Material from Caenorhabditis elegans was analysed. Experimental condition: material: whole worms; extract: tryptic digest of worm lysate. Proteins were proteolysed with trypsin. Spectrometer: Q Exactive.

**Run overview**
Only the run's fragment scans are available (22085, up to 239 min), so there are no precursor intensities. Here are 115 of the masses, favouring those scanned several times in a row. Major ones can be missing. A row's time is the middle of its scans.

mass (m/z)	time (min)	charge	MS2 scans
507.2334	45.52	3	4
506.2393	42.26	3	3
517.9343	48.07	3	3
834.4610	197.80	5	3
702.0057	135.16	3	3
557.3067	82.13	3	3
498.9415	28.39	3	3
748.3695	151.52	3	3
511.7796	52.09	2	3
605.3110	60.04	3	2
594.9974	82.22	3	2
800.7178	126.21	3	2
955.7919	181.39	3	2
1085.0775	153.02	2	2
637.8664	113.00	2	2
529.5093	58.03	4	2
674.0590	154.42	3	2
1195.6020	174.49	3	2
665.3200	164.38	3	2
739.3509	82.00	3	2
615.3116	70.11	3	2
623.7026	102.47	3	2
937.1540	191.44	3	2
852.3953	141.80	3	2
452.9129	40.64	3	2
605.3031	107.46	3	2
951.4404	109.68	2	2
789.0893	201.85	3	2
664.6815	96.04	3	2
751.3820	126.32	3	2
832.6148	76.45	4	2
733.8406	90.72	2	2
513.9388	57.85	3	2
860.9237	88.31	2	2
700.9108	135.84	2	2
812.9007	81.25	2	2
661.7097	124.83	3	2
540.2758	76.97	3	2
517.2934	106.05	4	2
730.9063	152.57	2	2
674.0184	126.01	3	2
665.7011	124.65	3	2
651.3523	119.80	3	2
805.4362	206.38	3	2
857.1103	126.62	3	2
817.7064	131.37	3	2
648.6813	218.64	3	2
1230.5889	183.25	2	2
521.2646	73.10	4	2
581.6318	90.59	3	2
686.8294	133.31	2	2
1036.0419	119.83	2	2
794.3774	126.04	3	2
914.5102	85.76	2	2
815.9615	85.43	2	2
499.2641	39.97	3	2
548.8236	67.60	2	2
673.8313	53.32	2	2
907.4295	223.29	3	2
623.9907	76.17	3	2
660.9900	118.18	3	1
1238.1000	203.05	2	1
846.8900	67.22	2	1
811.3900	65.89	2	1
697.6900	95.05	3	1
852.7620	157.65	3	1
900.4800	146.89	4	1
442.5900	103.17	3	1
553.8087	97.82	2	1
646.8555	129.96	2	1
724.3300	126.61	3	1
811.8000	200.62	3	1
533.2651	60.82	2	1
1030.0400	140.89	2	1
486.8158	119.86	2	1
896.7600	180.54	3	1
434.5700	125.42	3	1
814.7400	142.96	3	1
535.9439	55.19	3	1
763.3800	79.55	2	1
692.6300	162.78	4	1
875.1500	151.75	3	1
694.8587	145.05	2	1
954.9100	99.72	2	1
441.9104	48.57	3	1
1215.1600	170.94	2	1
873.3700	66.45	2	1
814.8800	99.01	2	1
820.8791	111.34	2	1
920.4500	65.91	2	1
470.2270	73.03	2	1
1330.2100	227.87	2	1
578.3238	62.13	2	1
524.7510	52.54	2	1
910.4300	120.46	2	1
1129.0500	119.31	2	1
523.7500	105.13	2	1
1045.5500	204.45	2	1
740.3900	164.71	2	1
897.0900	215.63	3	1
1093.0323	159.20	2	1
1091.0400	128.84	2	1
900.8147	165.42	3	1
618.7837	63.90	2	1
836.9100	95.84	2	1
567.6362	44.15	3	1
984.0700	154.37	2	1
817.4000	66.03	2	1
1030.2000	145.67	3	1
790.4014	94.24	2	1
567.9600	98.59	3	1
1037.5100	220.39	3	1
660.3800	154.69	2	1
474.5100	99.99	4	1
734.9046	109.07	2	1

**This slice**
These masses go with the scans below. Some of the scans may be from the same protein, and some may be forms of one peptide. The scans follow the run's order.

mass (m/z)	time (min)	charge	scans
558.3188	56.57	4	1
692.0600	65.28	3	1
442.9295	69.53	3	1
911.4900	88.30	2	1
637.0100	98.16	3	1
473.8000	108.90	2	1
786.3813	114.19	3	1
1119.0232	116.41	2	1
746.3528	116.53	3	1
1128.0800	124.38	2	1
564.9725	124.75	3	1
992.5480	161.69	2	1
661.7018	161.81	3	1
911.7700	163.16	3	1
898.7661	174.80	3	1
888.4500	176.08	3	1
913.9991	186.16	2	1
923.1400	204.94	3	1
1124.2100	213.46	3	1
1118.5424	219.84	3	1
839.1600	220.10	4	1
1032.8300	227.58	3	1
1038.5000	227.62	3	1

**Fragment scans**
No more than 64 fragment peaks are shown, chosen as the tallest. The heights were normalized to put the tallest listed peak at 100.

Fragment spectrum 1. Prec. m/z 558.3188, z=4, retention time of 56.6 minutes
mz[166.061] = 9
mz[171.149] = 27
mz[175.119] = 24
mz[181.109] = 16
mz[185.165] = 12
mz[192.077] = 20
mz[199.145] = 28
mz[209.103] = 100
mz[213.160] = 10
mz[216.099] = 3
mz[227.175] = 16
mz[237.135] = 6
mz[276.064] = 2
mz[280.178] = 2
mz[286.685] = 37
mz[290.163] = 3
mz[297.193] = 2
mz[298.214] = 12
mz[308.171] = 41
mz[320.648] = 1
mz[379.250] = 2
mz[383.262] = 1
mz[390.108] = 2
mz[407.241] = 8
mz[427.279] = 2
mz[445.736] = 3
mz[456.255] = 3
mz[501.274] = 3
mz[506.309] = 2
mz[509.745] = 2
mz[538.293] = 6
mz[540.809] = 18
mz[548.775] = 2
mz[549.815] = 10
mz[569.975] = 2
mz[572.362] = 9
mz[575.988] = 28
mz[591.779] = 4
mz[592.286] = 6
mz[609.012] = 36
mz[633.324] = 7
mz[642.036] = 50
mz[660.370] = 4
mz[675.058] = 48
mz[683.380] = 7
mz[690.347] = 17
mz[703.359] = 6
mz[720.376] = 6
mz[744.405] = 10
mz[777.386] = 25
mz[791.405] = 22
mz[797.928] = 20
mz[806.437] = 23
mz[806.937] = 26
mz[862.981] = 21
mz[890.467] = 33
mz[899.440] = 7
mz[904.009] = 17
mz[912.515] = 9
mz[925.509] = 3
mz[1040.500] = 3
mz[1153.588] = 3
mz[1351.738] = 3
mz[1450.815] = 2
Top candidate: AHVVVIAATNRPNSIDGALRR [90%]
Peak assignments: y1 175.119; y5 572.362; y5++ 286.685; y9++ 501.274; y15++ 806.437; y16++ 862.981; y17++ 912.515; b2 209.103; b3 308.171; b4 407.241; b5 506.309; y3-NH3 427.279; y15-NH3++ 797.928; y17-NH3++ 904.009; b3-H2O 290.163; a2 181.109; a3 280.178; internal-VV-CO 171.149; internal-VI-CO 185.165; internal-VV 199.145; internal-VI 213.160; internal-TN 216.099; internal-HV 237.135; internal-VVV 298.214; y15++ isotope 806.937

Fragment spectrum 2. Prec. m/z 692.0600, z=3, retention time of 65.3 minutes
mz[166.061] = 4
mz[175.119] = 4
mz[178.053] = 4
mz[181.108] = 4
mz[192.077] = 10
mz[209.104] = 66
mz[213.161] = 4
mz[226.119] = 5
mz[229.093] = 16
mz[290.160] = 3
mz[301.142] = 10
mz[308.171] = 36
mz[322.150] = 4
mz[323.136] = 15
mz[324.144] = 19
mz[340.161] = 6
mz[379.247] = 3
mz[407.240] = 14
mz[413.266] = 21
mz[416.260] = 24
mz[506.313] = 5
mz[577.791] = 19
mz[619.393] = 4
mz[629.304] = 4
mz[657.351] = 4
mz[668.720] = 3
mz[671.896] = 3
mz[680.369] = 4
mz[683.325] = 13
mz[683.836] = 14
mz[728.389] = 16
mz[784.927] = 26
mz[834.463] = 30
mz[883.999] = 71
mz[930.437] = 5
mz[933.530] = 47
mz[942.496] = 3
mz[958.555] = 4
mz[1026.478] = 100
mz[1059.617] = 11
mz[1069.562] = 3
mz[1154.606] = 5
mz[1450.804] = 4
Compared with scan 1, the neutral mass is about 156.09 Da lighter. Shared peaks include that scan's b2, b3, b4, b5 and y1. Shifted by that mass, divided by the ion's charge: scan 1's y15++ to 728.389 (y14++ here), y16++ to 784.927 (y15++ here), y17++ to 834.463 (y16++ here).
Top candidate: AHVVVIAATNRPNSIDGALR [90%]
Peak assignments: y1 175.119; y4 416.260; y9 942.496; y12++ 657.351; y14++ 728.389; y15++ 784.927; y16++ 834.463; y17++ 883.999; y18++ 933.530; b2 209.104; b3 308.171; b4 407.240; b5 506.313; b6 619.393; b3-H2O 290.160; b10-H2O 958.555; a2 181.108; a4 379.247; internal-VI 213.161

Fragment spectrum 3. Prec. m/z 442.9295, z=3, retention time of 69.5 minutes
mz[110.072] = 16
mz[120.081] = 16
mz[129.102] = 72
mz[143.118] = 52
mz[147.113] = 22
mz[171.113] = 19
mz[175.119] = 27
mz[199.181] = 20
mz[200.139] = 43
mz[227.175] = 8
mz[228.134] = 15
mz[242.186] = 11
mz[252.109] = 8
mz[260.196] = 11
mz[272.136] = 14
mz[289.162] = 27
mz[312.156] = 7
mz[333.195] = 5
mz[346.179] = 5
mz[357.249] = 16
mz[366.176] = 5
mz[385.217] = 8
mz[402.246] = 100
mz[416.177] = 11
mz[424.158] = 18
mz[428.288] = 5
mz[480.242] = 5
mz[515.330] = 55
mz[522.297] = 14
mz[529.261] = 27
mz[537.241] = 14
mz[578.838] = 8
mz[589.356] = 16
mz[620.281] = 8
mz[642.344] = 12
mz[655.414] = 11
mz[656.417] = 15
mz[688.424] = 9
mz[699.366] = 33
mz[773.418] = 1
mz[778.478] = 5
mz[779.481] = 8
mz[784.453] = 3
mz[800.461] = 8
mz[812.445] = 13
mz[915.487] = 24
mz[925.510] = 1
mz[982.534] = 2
Top candidate: AVIKDGDILLNR [99%]
Peak assignments: y1 175.119; y2 289.162; y3 402.246; y4 515.330; y7 800.461; y8 915.487; y9++ 522.297; y10++ 578.838; b2 171.113; b7 699.366; b8 812.445; y2-NH3 272.136; y3-NH3 385.217; a2 143.118; a8 784.453; internal-IL-CO 199.181; internal-LN-CO 200.139; internal-IL 227.175; internal-LN 228.134; internal-IK 242.186; internal-KDGD 416.177

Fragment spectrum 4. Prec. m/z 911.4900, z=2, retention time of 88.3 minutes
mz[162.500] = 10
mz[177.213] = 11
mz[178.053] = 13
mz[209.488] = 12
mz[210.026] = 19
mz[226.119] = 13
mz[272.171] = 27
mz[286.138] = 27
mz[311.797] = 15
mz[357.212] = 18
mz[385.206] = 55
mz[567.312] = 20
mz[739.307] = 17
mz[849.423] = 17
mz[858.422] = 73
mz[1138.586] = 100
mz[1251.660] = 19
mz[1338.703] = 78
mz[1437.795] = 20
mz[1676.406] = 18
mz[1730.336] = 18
Top candidate: LGDVVSISSAQLEYGKR [90%]
Peak assignments: y10 1138.586; y11 1251.660; y12 1338.703; b3 286.138; b4 385.206; a4 357.212

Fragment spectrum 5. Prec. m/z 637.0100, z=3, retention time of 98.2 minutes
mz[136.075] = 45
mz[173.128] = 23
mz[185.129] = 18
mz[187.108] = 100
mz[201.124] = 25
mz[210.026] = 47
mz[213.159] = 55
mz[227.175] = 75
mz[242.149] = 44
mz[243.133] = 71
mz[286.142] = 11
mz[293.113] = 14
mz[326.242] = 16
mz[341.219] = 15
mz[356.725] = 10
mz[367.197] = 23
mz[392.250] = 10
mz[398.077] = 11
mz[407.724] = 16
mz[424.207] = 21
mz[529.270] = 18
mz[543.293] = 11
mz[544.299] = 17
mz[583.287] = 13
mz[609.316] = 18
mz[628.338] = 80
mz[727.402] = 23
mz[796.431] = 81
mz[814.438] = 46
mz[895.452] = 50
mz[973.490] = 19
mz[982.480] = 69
Top candidate: SRLGDVVSISSAQLEYGK [90%]
Peak assignments: y3 367.197; y5 609.316; y8 895.452; y9 982.480; b5 529.270; b6 628.338; b7 727.402; b8 814.438; b8++ 407.724; y2-NH3 187.108; y11-NH3++ 583.287; b8-H2O 796.431; internal-SI-CO 173.128; internal-SI 201.124; internal-QL 242.149; internal-LE 243.133; internal-EY 293.113; Imm-Y 136.075

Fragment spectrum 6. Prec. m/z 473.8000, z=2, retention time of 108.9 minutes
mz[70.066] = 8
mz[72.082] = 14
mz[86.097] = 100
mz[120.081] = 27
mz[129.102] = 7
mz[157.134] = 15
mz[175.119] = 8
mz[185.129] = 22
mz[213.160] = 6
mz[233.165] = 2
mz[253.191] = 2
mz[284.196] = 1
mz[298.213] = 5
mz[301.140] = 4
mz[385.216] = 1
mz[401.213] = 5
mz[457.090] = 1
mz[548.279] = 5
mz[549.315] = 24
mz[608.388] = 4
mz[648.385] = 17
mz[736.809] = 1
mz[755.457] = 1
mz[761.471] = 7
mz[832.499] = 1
Top candidate: LAIVFLNR at M+1 [85%]
Peak assignments: y1 175.119; y4 549.315; y5 648.385; y6 761.471; y7 832.499; b2 185.129; b3 298.213; y3-NH3 385.216; a2 157.134; internal-IV 213.160; internal-AIV 284.196; Imm-V 72.082; Imm-L/I 86.097; Imm-F 120.081

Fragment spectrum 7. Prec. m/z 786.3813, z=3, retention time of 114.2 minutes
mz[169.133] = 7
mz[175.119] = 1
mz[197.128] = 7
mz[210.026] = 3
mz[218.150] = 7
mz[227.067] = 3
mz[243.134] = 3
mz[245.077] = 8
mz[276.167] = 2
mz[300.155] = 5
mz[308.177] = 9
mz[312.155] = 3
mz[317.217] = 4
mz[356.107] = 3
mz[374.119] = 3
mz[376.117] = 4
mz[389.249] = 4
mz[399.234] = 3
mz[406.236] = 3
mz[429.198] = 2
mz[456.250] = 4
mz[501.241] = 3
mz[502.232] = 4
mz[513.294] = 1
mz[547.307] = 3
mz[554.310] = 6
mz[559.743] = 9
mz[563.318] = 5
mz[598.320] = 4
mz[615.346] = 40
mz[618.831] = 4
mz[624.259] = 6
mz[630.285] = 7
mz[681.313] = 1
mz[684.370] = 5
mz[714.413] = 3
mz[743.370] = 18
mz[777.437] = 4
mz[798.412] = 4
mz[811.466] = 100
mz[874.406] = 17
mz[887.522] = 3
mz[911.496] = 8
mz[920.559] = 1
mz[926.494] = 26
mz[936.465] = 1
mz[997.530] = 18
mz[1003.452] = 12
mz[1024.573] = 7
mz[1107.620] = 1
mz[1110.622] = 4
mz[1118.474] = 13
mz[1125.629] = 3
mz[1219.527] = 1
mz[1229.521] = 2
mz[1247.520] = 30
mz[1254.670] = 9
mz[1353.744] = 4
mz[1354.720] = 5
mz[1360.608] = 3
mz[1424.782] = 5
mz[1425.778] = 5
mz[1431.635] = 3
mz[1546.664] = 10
Top candidate: SARGEELMEDELADPVPEITR [99%]
Peak assignments: y1 175.119; y2 276.167; y3 389.249; y5 615.346; y5++ 308.177; y6 714.413; y7 811.466; y7++ 406.236; y8 926.494; y9 997.530; y10 1110.622; b5 501.241; b6 630.285; b7 743.370; b8 874.406; b9 1003.452; b9++ 502.232; b10 1118.474; b10++ 559.743; b11 1247.520; b11++ 624.259; b12 1360.608; b13 1431.635; b14 1546.664; y5-NH3 598.320; b8-NH3++ 429.198; b11-H2O 1229.521; a11 1219.527; internal-PV-CO 169.133; internal-PV 197.128; internal-ED-H2O 227.067; internal-EL 243.134; internal-ED 245.077; internal-LAD 300.155; internal-DPV 312.155; internal-EDE-H2O 356.107; internal-EDE 374.119; internal-MED 376.117

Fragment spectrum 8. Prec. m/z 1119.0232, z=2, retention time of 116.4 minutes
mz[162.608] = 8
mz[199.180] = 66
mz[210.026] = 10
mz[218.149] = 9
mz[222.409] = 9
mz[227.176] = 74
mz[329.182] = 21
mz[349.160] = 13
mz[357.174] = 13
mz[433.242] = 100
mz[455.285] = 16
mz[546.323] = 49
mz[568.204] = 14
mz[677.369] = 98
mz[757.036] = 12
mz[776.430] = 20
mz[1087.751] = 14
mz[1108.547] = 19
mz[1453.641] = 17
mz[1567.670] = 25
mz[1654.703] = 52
Top candidate: LIIDQSDNDDNSMVMLSQAK [99%]
Peak assignments: y2 218.149; y4 433.242; y5 546.323; y6 677.369; y7 776.430; y10 1108.547; y14 1567.670; y15 1654.703; b2 227.176; b4 455.285; y3-NH3 329.182; a2 199.180; internal-IDQ 357.174

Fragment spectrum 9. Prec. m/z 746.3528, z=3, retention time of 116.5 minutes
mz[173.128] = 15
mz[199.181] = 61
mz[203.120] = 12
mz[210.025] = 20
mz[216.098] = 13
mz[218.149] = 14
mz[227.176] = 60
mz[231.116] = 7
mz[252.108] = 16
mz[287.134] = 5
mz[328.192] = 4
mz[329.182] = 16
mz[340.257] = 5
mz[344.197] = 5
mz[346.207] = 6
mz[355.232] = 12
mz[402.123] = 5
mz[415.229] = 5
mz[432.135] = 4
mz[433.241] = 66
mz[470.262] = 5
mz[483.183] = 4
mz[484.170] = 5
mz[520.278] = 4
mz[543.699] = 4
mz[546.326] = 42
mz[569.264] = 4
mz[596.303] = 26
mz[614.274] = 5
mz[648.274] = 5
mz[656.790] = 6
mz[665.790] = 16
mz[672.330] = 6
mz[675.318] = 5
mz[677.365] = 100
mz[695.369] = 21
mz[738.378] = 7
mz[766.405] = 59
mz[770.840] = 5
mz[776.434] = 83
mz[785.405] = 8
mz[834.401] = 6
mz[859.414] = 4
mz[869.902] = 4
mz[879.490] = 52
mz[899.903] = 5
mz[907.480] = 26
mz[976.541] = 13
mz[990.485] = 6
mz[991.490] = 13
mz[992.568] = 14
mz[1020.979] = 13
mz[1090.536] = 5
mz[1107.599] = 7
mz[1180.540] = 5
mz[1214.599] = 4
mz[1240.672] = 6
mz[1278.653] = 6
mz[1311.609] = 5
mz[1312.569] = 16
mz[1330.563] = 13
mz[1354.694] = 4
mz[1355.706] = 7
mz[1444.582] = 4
Same neutral mass as scan 8, in a different charge state and at about the same time. The peaks in common include scan 8's b2, y2, y4, y5, y6 and y7.
Top candidate: LIIDQSDNDDNSMVMLSQAK [99%]
Peak assignments: y2 218.149; y3 346.207; y4 433.241; y5 546.326; y6 677.365; y7 776.434; y8 907.480; b2 227.176; b3 340.257; b7 785.405; b12 1330.563; y3-NH3 329.182; y4-H2O 415.229; y10-H2O 1090.536; b12-H2O 1312.569; b13-NH3 1444.582; a2 199.181; internal-MV-CO 203.120; internal-QS 216.098; internal-MV 231.116; internal-SQA 287.134; internal-SDND 432.135; internal-IIDQ 470.262

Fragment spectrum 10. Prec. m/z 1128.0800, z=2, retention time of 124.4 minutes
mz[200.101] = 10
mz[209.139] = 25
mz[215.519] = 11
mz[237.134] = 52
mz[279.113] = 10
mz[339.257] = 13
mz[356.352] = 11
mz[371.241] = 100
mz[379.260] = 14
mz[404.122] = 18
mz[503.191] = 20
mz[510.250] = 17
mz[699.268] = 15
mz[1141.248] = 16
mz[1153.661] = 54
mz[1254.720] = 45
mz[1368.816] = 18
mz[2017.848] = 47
Top candidate: C(cam)NEVQEQLTGGGLNGTLIPVR [90%]
Peak assignments: y3 371.241; y12 1153.661; y13 1254.720; b3 404.122; b4 503.191

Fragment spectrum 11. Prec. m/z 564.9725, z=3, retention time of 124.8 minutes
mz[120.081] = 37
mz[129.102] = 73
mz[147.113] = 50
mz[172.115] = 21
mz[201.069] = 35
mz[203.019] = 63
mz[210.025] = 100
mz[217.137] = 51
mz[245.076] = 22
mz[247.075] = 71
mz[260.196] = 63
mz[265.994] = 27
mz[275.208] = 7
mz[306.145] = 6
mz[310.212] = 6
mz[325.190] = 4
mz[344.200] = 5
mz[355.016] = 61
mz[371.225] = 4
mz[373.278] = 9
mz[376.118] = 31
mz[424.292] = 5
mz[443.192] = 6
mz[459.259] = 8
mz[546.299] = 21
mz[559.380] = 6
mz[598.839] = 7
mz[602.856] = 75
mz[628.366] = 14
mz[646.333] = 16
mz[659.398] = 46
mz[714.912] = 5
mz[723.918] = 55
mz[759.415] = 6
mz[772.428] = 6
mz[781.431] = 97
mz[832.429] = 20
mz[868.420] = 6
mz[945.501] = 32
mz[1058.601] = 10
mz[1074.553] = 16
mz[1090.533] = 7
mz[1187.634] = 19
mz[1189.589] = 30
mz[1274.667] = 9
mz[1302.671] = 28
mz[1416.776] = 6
Top candidate: MDELGLFRGDSVILK [99%]
Peak assignments: y1 147.113; y2 260.196; y3 373.278; y5 559.380; y11++ 602.856; y12++ 659.398; y13++ 723.918; y14++ 781.431; b2 247.075; b3 376.118; y1-H2O 129.102; y13-H2O++ 714.912; y14-H2O++ 772.428; internal-DE 245.076; Imm-F 120.081

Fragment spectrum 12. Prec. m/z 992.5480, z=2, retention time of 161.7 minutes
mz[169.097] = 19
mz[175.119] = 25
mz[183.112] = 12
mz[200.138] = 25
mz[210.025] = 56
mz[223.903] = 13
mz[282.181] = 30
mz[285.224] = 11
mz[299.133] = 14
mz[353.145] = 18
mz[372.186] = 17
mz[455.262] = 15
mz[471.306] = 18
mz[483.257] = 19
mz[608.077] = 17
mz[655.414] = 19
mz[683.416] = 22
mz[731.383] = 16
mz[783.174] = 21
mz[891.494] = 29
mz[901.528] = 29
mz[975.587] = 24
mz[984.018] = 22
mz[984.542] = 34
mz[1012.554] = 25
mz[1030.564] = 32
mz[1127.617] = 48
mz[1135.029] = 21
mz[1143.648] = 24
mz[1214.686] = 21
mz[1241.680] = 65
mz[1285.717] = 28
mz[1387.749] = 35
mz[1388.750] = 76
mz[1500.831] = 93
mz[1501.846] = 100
Top candidate: NSPAILFIDEIDAIAPKR at M+1 [90%]
Peak assignments: y1 175.119; y4 471.306; y6 655.414; y9 1012.554; y10 1127.617; y12 1387.749; y13 1500.831; y16++ 891.494; b3 299.133; b5 483.257; b4-NH3 353.145; a5 455.262; internal-PAI 282.181; y12 isotope 1388.750; y13 isotope 1501.846

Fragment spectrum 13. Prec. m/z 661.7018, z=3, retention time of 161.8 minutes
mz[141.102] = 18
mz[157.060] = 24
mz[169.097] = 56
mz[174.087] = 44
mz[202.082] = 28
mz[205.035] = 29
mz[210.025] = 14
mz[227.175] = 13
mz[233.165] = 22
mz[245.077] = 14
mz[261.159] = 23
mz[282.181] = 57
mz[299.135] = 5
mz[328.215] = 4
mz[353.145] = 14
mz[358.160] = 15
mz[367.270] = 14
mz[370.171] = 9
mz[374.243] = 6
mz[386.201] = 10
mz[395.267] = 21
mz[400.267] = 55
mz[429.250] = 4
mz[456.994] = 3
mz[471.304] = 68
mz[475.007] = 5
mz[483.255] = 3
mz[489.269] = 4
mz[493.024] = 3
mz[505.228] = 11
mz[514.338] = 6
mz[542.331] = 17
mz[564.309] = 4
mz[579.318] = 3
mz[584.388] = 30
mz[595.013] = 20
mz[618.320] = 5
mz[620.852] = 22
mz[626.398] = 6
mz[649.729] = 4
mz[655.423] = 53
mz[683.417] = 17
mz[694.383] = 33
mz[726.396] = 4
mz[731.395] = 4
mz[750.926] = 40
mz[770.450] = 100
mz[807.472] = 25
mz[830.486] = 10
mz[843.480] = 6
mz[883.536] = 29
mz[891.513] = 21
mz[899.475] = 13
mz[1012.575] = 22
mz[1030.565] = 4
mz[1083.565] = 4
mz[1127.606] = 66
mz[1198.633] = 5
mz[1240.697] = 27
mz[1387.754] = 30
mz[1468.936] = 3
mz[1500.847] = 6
Top candidate: NSPAILFIDEIDAIAPKR [99%]
Peak assignments: y3 400.267; y4 471.304; y5 584.388; y6 655.423; y6++ 328.215; y7 770.450; y8 883.536; y9 1012.575; y10 1127.606; y10++ 564.309; y11 1240.697; y11++ 620.852; y12 1387.754; y12++ 694.383; y13 1500.847; y13++ 750.926; y14++ 807.472; y16++ 891.513; b2 202.082; b3 299.135; b4 370.171; b5 483.255; b4-NH3 353.145; b6-NH3 579.318; a2 174.087; internal-PA-CO 141.102; internal-PA 169.097; internal-IL 227.175; internal-LF-CO 233.165; internal-DE 245.077; internal-LF 261.159; internal-PAI 282.181; internal-IDE 358.160; internal-ILF 374.243; internal-PAIL 395.267; internal-LFID 489.269; internal-FIDE 505.228; internal-PAILF 542.331

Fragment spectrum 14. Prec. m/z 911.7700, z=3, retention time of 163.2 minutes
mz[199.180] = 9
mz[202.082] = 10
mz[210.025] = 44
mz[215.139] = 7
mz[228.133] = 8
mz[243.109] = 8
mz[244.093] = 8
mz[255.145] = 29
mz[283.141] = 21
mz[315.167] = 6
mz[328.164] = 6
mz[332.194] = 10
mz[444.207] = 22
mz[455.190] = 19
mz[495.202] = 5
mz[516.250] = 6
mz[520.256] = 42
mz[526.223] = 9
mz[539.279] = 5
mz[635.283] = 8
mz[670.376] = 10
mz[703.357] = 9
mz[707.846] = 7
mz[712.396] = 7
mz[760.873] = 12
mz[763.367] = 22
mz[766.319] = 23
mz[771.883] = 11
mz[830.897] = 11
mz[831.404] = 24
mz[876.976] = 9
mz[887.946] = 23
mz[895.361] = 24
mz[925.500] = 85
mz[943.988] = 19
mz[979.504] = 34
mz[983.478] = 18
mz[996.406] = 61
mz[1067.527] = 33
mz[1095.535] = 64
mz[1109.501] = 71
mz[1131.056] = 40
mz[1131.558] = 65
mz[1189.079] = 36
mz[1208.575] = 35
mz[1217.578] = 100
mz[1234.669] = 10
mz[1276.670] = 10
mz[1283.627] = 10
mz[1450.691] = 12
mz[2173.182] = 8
Top candidate: GGSVGDAGGAADRVINQVLTEMDGMNAK [90%]
Peak assignments: y3 332.194; y5 520.256; y6 635.283; y7 766.319; y8 895.361; y9 996.406; y10 1109.501; y11 1208.575; y13 1450.691; y21++ 1095.535; y22++ 1131.056; b3 202.082; b15 1283.627; b17++ 763.367; y3-NH3 315.167; b4-H2O 283.141; b6-H2O 455.190; b7-H2O 526.223; internal-LT 215.139; internal-IN 228.133; internal-NQ 243.109; internal-GDA 244.093; y22++ isotope 1131.558

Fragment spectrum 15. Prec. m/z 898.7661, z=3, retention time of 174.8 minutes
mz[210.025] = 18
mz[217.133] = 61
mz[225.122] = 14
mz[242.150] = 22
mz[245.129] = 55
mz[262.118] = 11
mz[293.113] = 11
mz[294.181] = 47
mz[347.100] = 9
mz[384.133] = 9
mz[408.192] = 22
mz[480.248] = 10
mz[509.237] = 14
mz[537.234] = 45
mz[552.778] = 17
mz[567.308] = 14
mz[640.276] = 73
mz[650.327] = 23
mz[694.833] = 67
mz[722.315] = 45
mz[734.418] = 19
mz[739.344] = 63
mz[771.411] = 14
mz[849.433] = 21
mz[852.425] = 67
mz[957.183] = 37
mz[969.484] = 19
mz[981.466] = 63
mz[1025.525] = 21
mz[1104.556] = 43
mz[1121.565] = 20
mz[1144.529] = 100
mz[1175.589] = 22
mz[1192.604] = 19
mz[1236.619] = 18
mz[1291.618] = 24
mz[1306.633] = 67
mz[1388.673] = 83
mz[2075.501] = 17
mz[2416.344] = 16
Top candidate: LQETIKEFDMAPFYELVC(cam)ADFK [99%]
Peak assignments: y2 294.181; y4 480.248; y5 640.276; y6 739.344; y7 852.425; y8 981.466; y9 1144.529; y10 1291.618; y11 1388.673; y11++ 694.833; b2 242.150; b9 1104.556; b9++ 552.778; b11 1306.633; y6-NH3 722.315; b2-NH3 225.122; b5-H2O 567.308; b16-H2O++ 969.484; internal-PF-CO 217.133; internal-PF 245.129; internal-YE 293.113; internal-C(cam)AD 347.100; internal-PFY 408.192; internal-PFYE 537.234

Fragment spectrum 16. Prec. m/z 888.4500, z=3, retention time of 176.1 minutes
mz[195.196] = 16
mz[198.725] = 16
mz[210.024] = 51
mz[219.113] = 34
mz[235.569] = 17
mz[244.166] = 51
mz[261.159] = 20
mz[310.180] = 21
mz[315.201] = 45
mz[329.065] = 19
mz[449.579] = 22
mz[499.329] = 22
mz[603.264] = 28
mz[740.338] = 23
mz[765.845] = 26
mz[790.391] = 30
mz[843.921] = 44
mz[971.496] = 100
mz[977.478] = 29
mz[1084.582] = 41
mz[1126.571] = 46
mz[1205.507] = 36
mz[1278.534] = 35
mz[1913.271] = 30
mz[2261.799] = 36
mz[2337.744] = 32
Top candidate: AFAEC(cam)EKNSPAILFIDEIDAIAPK at M+1 [90%]
Peak assignments: y2 244.166; y3 315.201; y5 499.329; y9 971.496; y10 1084.582; b2 219.113; b11 1205.507; b11++ 603.264; internal-LF 261.159

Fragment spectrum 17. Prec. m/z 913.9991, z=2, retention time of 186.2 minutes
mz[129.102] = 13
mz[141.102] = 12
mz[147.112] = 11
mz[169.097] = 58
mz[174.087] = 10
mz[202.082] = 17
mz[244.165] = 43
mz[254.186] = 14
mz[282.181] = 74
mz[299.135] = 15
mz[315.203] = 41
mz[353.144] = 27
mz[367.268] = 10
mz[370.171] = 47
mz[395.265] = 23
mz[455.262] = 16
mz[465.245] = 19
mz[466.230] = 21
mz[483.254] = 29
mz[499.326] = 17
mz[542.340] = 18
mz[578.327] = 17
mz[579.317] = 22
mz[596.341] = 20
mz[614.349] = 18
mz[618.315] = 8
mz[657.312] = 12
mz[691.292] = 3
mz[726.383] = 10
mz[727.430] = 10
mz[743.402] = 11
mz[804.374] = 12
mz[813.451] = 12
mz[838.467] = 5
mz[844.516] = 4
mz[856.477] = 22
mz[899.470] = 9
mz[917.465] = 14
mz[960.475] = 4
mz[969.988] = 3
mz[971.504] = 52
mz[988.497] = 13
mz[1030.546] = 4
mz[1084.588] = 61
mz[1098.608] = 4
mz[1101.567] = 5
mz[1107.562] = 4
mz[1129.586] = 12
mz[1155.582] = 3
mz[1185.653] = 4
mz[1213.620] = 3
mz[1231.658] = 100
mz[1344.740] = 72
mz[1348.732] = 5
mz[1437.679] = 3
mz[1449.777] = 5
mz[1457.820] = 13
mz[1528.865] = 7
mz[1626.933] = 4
Compared with scan 13, this peptide measures about 156.10 Da lighter. Recurring here: scan 13's b2, b3, b4 and b5. Shifted by that mass: scan 13's y3 to 244.165 (y2 here), y4 to 315.203 (y3 here), y6 to 499.326 (y5 here), y7 to 614.349 (y6 here), y8 to 727.430 (y7 here).
Top candidate: NSPAILFIDEIDAIAPK [99%]
Peak assignments: y1 147.112; y2 244.165; y3 315.203; y5 499.326; y6 614.349; y7 727.430; y10 1084.588; y11 1231.658; y12 1344.740; y13 1457.820; y14 1528.865; y15++ 813.451; b2 202.082; b3 299.135; b4 370.171; b5 483.254; b6 596.341; b7 743.402; b8 856.477; b9 971.504; y1-H2O 129.102; b4-NH3 353.144; b5-H2O 465.245; b5-NH3 466.230; b6-H2O 578.327; b6-NH3 579.317; b7-NH3 726.383; b8-H2O 838.467; a2 174.087; a5 455.262; internal-PA-CO 141.102; internal-PA 169.097; internal-PAI 282.181; internal-PAIL 395.265

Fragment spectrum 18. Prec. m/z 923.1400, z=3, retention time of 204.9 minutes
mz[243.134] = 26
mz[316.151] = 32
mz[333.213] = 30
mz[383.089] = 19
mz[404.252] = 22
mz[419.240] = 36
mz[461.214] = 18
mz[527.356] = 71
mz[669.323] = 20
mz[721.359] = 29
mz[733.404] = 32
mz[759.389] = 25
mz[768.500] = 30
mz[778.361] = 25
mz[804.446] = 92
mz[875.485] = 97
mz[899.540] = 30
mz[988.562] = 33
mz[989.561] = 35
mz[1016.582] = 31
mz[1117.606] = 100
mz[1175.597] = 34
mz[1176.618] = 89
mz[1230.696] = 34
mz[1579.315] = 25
Top candidate: TVDIAYGGENGFNQAIELAADTLASVK [90%]
Peak assignments: y3 333.213; y4 404.252; y7 733.404; y8 804.446; y9 875.485; y10 988.562; y11 1117.606; y12 1230.696; b3 316.151; internal-IE 243.134; internal-FNQA 461.214; y10 isotope 989.561

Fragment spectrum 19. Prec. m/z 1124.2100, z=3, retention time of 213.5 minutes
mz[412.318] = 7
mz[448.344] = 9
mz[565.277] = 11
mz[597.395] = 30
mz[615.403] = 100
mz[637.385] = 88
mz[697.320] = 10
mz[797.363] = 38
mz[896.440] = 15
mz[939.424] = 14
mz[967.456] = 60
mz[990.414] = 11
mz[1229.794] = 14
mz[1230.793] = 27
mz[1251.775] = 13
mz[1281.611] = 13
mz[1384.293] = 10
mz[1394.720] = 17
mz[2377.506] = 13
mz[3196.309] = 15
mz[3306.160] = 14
Top candidate: EKM(ox)ELIDLEDDTIDAEVLNSLAVTMENFR at M+1 [60%]
Peak assignments: y4 565.277; y6 797.363; y7 896.440; y8 967.456; y11 1281.611; y12 1394.720

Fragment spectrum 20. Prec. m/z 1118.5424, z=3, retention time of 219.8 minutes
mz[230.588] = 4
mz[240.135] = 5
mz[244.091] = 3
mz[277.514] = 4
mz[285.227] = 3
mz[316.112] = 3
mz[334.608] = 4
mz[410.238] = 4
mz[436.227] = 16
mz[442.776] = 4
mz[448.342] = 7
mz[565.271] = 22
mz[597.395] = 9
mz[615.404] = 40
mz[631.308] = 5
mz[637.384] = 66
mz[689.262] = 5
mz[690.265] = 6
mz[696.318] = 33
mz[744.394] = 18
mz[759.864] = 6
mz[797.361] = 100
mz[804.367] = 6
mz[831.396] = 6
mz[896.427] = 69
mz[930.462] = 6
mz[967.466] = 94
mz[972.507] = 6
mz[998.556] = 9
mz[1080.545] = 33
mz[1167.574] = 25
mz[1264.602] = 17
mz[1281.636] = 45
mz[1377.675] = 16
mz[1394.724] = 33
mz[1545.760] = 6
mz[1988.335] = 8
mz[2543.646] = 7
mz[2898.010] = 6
Top candidate: EKMELIDLEDDTIDAEVLNSLAVTMENFR [99%]
Peak assignments: y3 436.227; y4 565.271; y5 696.318; y6 797.361; y7 896.427; y8 967.466; y9 1080.545; y10 1167.574; y11 1281.636; y12 1394.724; b5 631.308; b6 744.394; b8 972.507; b13 1545.760; y11-NH3 1264.602; y12-NH3 1377.675; b2-H2O 240.135; internal-EN 244.091; internal-DAE 316.112

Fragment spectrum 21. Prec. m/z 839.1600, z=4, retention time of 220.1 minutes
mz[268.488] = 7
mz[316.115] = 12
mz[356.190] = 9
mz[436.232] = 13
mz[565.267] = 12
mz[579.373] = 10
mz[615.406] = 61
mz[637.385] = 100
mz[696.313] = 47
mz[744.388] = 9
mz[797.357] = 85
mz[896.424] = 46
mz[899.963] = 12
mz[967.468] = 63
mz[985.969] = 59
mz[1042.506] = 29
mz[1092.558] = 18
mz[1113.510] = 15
Same neutral mass as scan 20, at another charge and at about the same time. The peaks in common include that scan's b6, y3, y4, y5, y6, y7 and y8.
Top candidate: EKMELIDLEDDTIDAEVLNSLAVTMENFR [90%]
Peak assignments: y3 436.232; y4 565.267; y5 696.313; y6 797.357; y7 896.424; y8 967.468; b6 744.388; internal-DAE 316.115

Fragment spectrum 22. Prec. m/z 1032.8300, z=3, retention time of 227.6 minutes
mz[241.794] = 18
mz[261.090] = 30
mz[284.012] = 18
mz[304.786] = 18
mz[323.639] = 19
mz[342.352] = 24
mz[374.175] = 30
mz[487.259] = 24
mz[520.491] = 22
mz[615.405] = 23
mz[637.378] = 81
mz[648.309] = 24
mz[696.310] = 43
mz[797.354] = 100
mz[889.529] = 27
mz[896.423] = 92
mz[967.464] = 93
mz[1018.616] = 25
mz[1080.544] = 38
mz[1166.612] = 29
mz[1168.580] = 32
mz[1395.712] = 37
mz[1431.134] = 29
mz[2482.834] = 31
Against scan 20, this peptide measures about 257.14 Da lighter. Recurring here: scan 20's y5, y6, y7, y8 and y9. Moved by the same mass: that scan's b5 to 374.175 (b3 here), b6 to 487.259 (b4 here).
Top candidate: MELIDLEDDTIDAEVLNSLAVTMENFR [90%]
Peak assignments: y5 696.310; y6 797.354; y7 896.423; y8 967.464; y9 1080.544; b2 261.090; b3 374.175; b4 487.259

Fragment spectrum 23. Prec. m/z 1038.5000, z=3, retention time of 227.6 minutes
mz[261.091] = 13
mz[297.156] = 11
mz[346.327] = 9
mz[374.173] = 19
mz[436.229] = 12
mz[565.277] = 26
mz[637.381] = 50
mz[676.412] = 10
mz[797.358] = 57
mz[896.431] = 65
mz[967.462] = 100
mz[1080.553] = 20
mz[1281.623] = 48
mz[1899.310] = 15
Top candidate: M(ox)ELIDLEDDTIDAEVLNSLAVTMENFR at M+1 [90%]
Peak assignments: y3 436.229; y4 565.277; y6 797.358; y7 896.431; y8 967.462; y9 1080.553; y11 1281.623; internal-ME 261.091

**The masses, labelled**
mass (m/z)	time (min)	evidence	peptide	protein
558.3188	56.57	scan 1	AHVVVIAATNRPNSIDGALRR	cdc-48.2
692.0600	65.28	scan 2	AHVVVIAATNRPNSIDGALR	cdc-48.2
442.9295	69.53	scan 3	AVIKDGDILLNR	rpn-7
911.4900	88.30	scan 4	LGDVVSISSAQLEYGKR	cdc-48.2
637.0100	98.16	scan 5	SRLGDVVSISSAQLEYGK	cdc-48.2
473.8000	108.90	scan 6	LAIVFLNR at M+1	-
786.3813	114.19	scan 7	SARGEELMEDELADPVPEITR	cdc-48.2
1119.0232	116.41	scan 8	LIIDQSDNDDNSMVMLSQAK	cdc-48.2
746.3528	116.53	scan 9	LIIDQSDNDDNSMVMLSQAK	cdc-48.2
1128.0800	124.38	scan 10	C(cam)NEVQEQLTGGGLNGTLIPVR	rpn-7
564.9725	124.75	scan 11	MDELGLFRGDSVILK	cdc-48.2
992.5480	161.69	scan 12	NSPAILFIDEIDAIAPKR at M+1	cdc-48.2
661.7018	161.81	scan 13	NSPAILFIDEIDAIAPKR	cdc-48.2
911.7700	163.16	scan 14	GGSVGDAGGAADRVINQVLTEMDGMNAK	cdc-48.2
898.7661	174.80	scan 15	LQETIKEFDMAPFYELVC(cam)ADFK	rpn-7
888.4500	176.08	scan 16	AFAEC(cam)EKNSPAILFIDEIDAIAPK at M+1	cdc-48.2
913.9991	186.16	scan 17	NSPAILFIDEIDAIAPK	cdc-48.2
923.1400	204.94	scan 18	TVDIAYGGENGFNQAIELAADTLASVK	erfa-1
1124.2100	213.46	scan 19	EKM(ox)ELIDLEDDTIDAEVLNSLAVTMENFR at M+1 (uncertain)	cdc-48.2, if the peptide is right
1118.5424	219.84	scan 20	EKMELIDLEDDTIDAEVLNSLAVTMENFR	cdc-48.2
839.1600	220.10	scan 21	EKMELIDLEDDTIDAEVLNSLAVTMENFR	cdc-48.2
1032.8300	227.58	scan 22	MELIDLEDDTIDAEVLNSLAVTMENFR	cdc-48.2
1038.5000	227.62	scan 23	M(ox)ELIDLEDDTIDAEVLNSLAVTMENFR at M+1	cdc-48.2

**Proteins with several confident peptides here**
- Scans 1, 2, 4, 5, 7, 8, 9, 11, 12, 13, 14, 16, 17, 20, 21, 22 and 23: 13 peptides of Transitional endoplasmic reticulum ATPase homolog 2 (cdc-48.2, P54812). These scans cover residues 32-66, 100-118, 294-318, 344-364, 430-458, 592-619 and 722-742 of its 810 residues. Scan 19 may belong here too.
- Scans 3, 10 and 15: 3 peptides of 26S proteasome non-ATPase regulatory subunit 6 (rpn-7, Q20585). These scans cover residues 55-76, 257-277 and 389-400 of its 410 residues.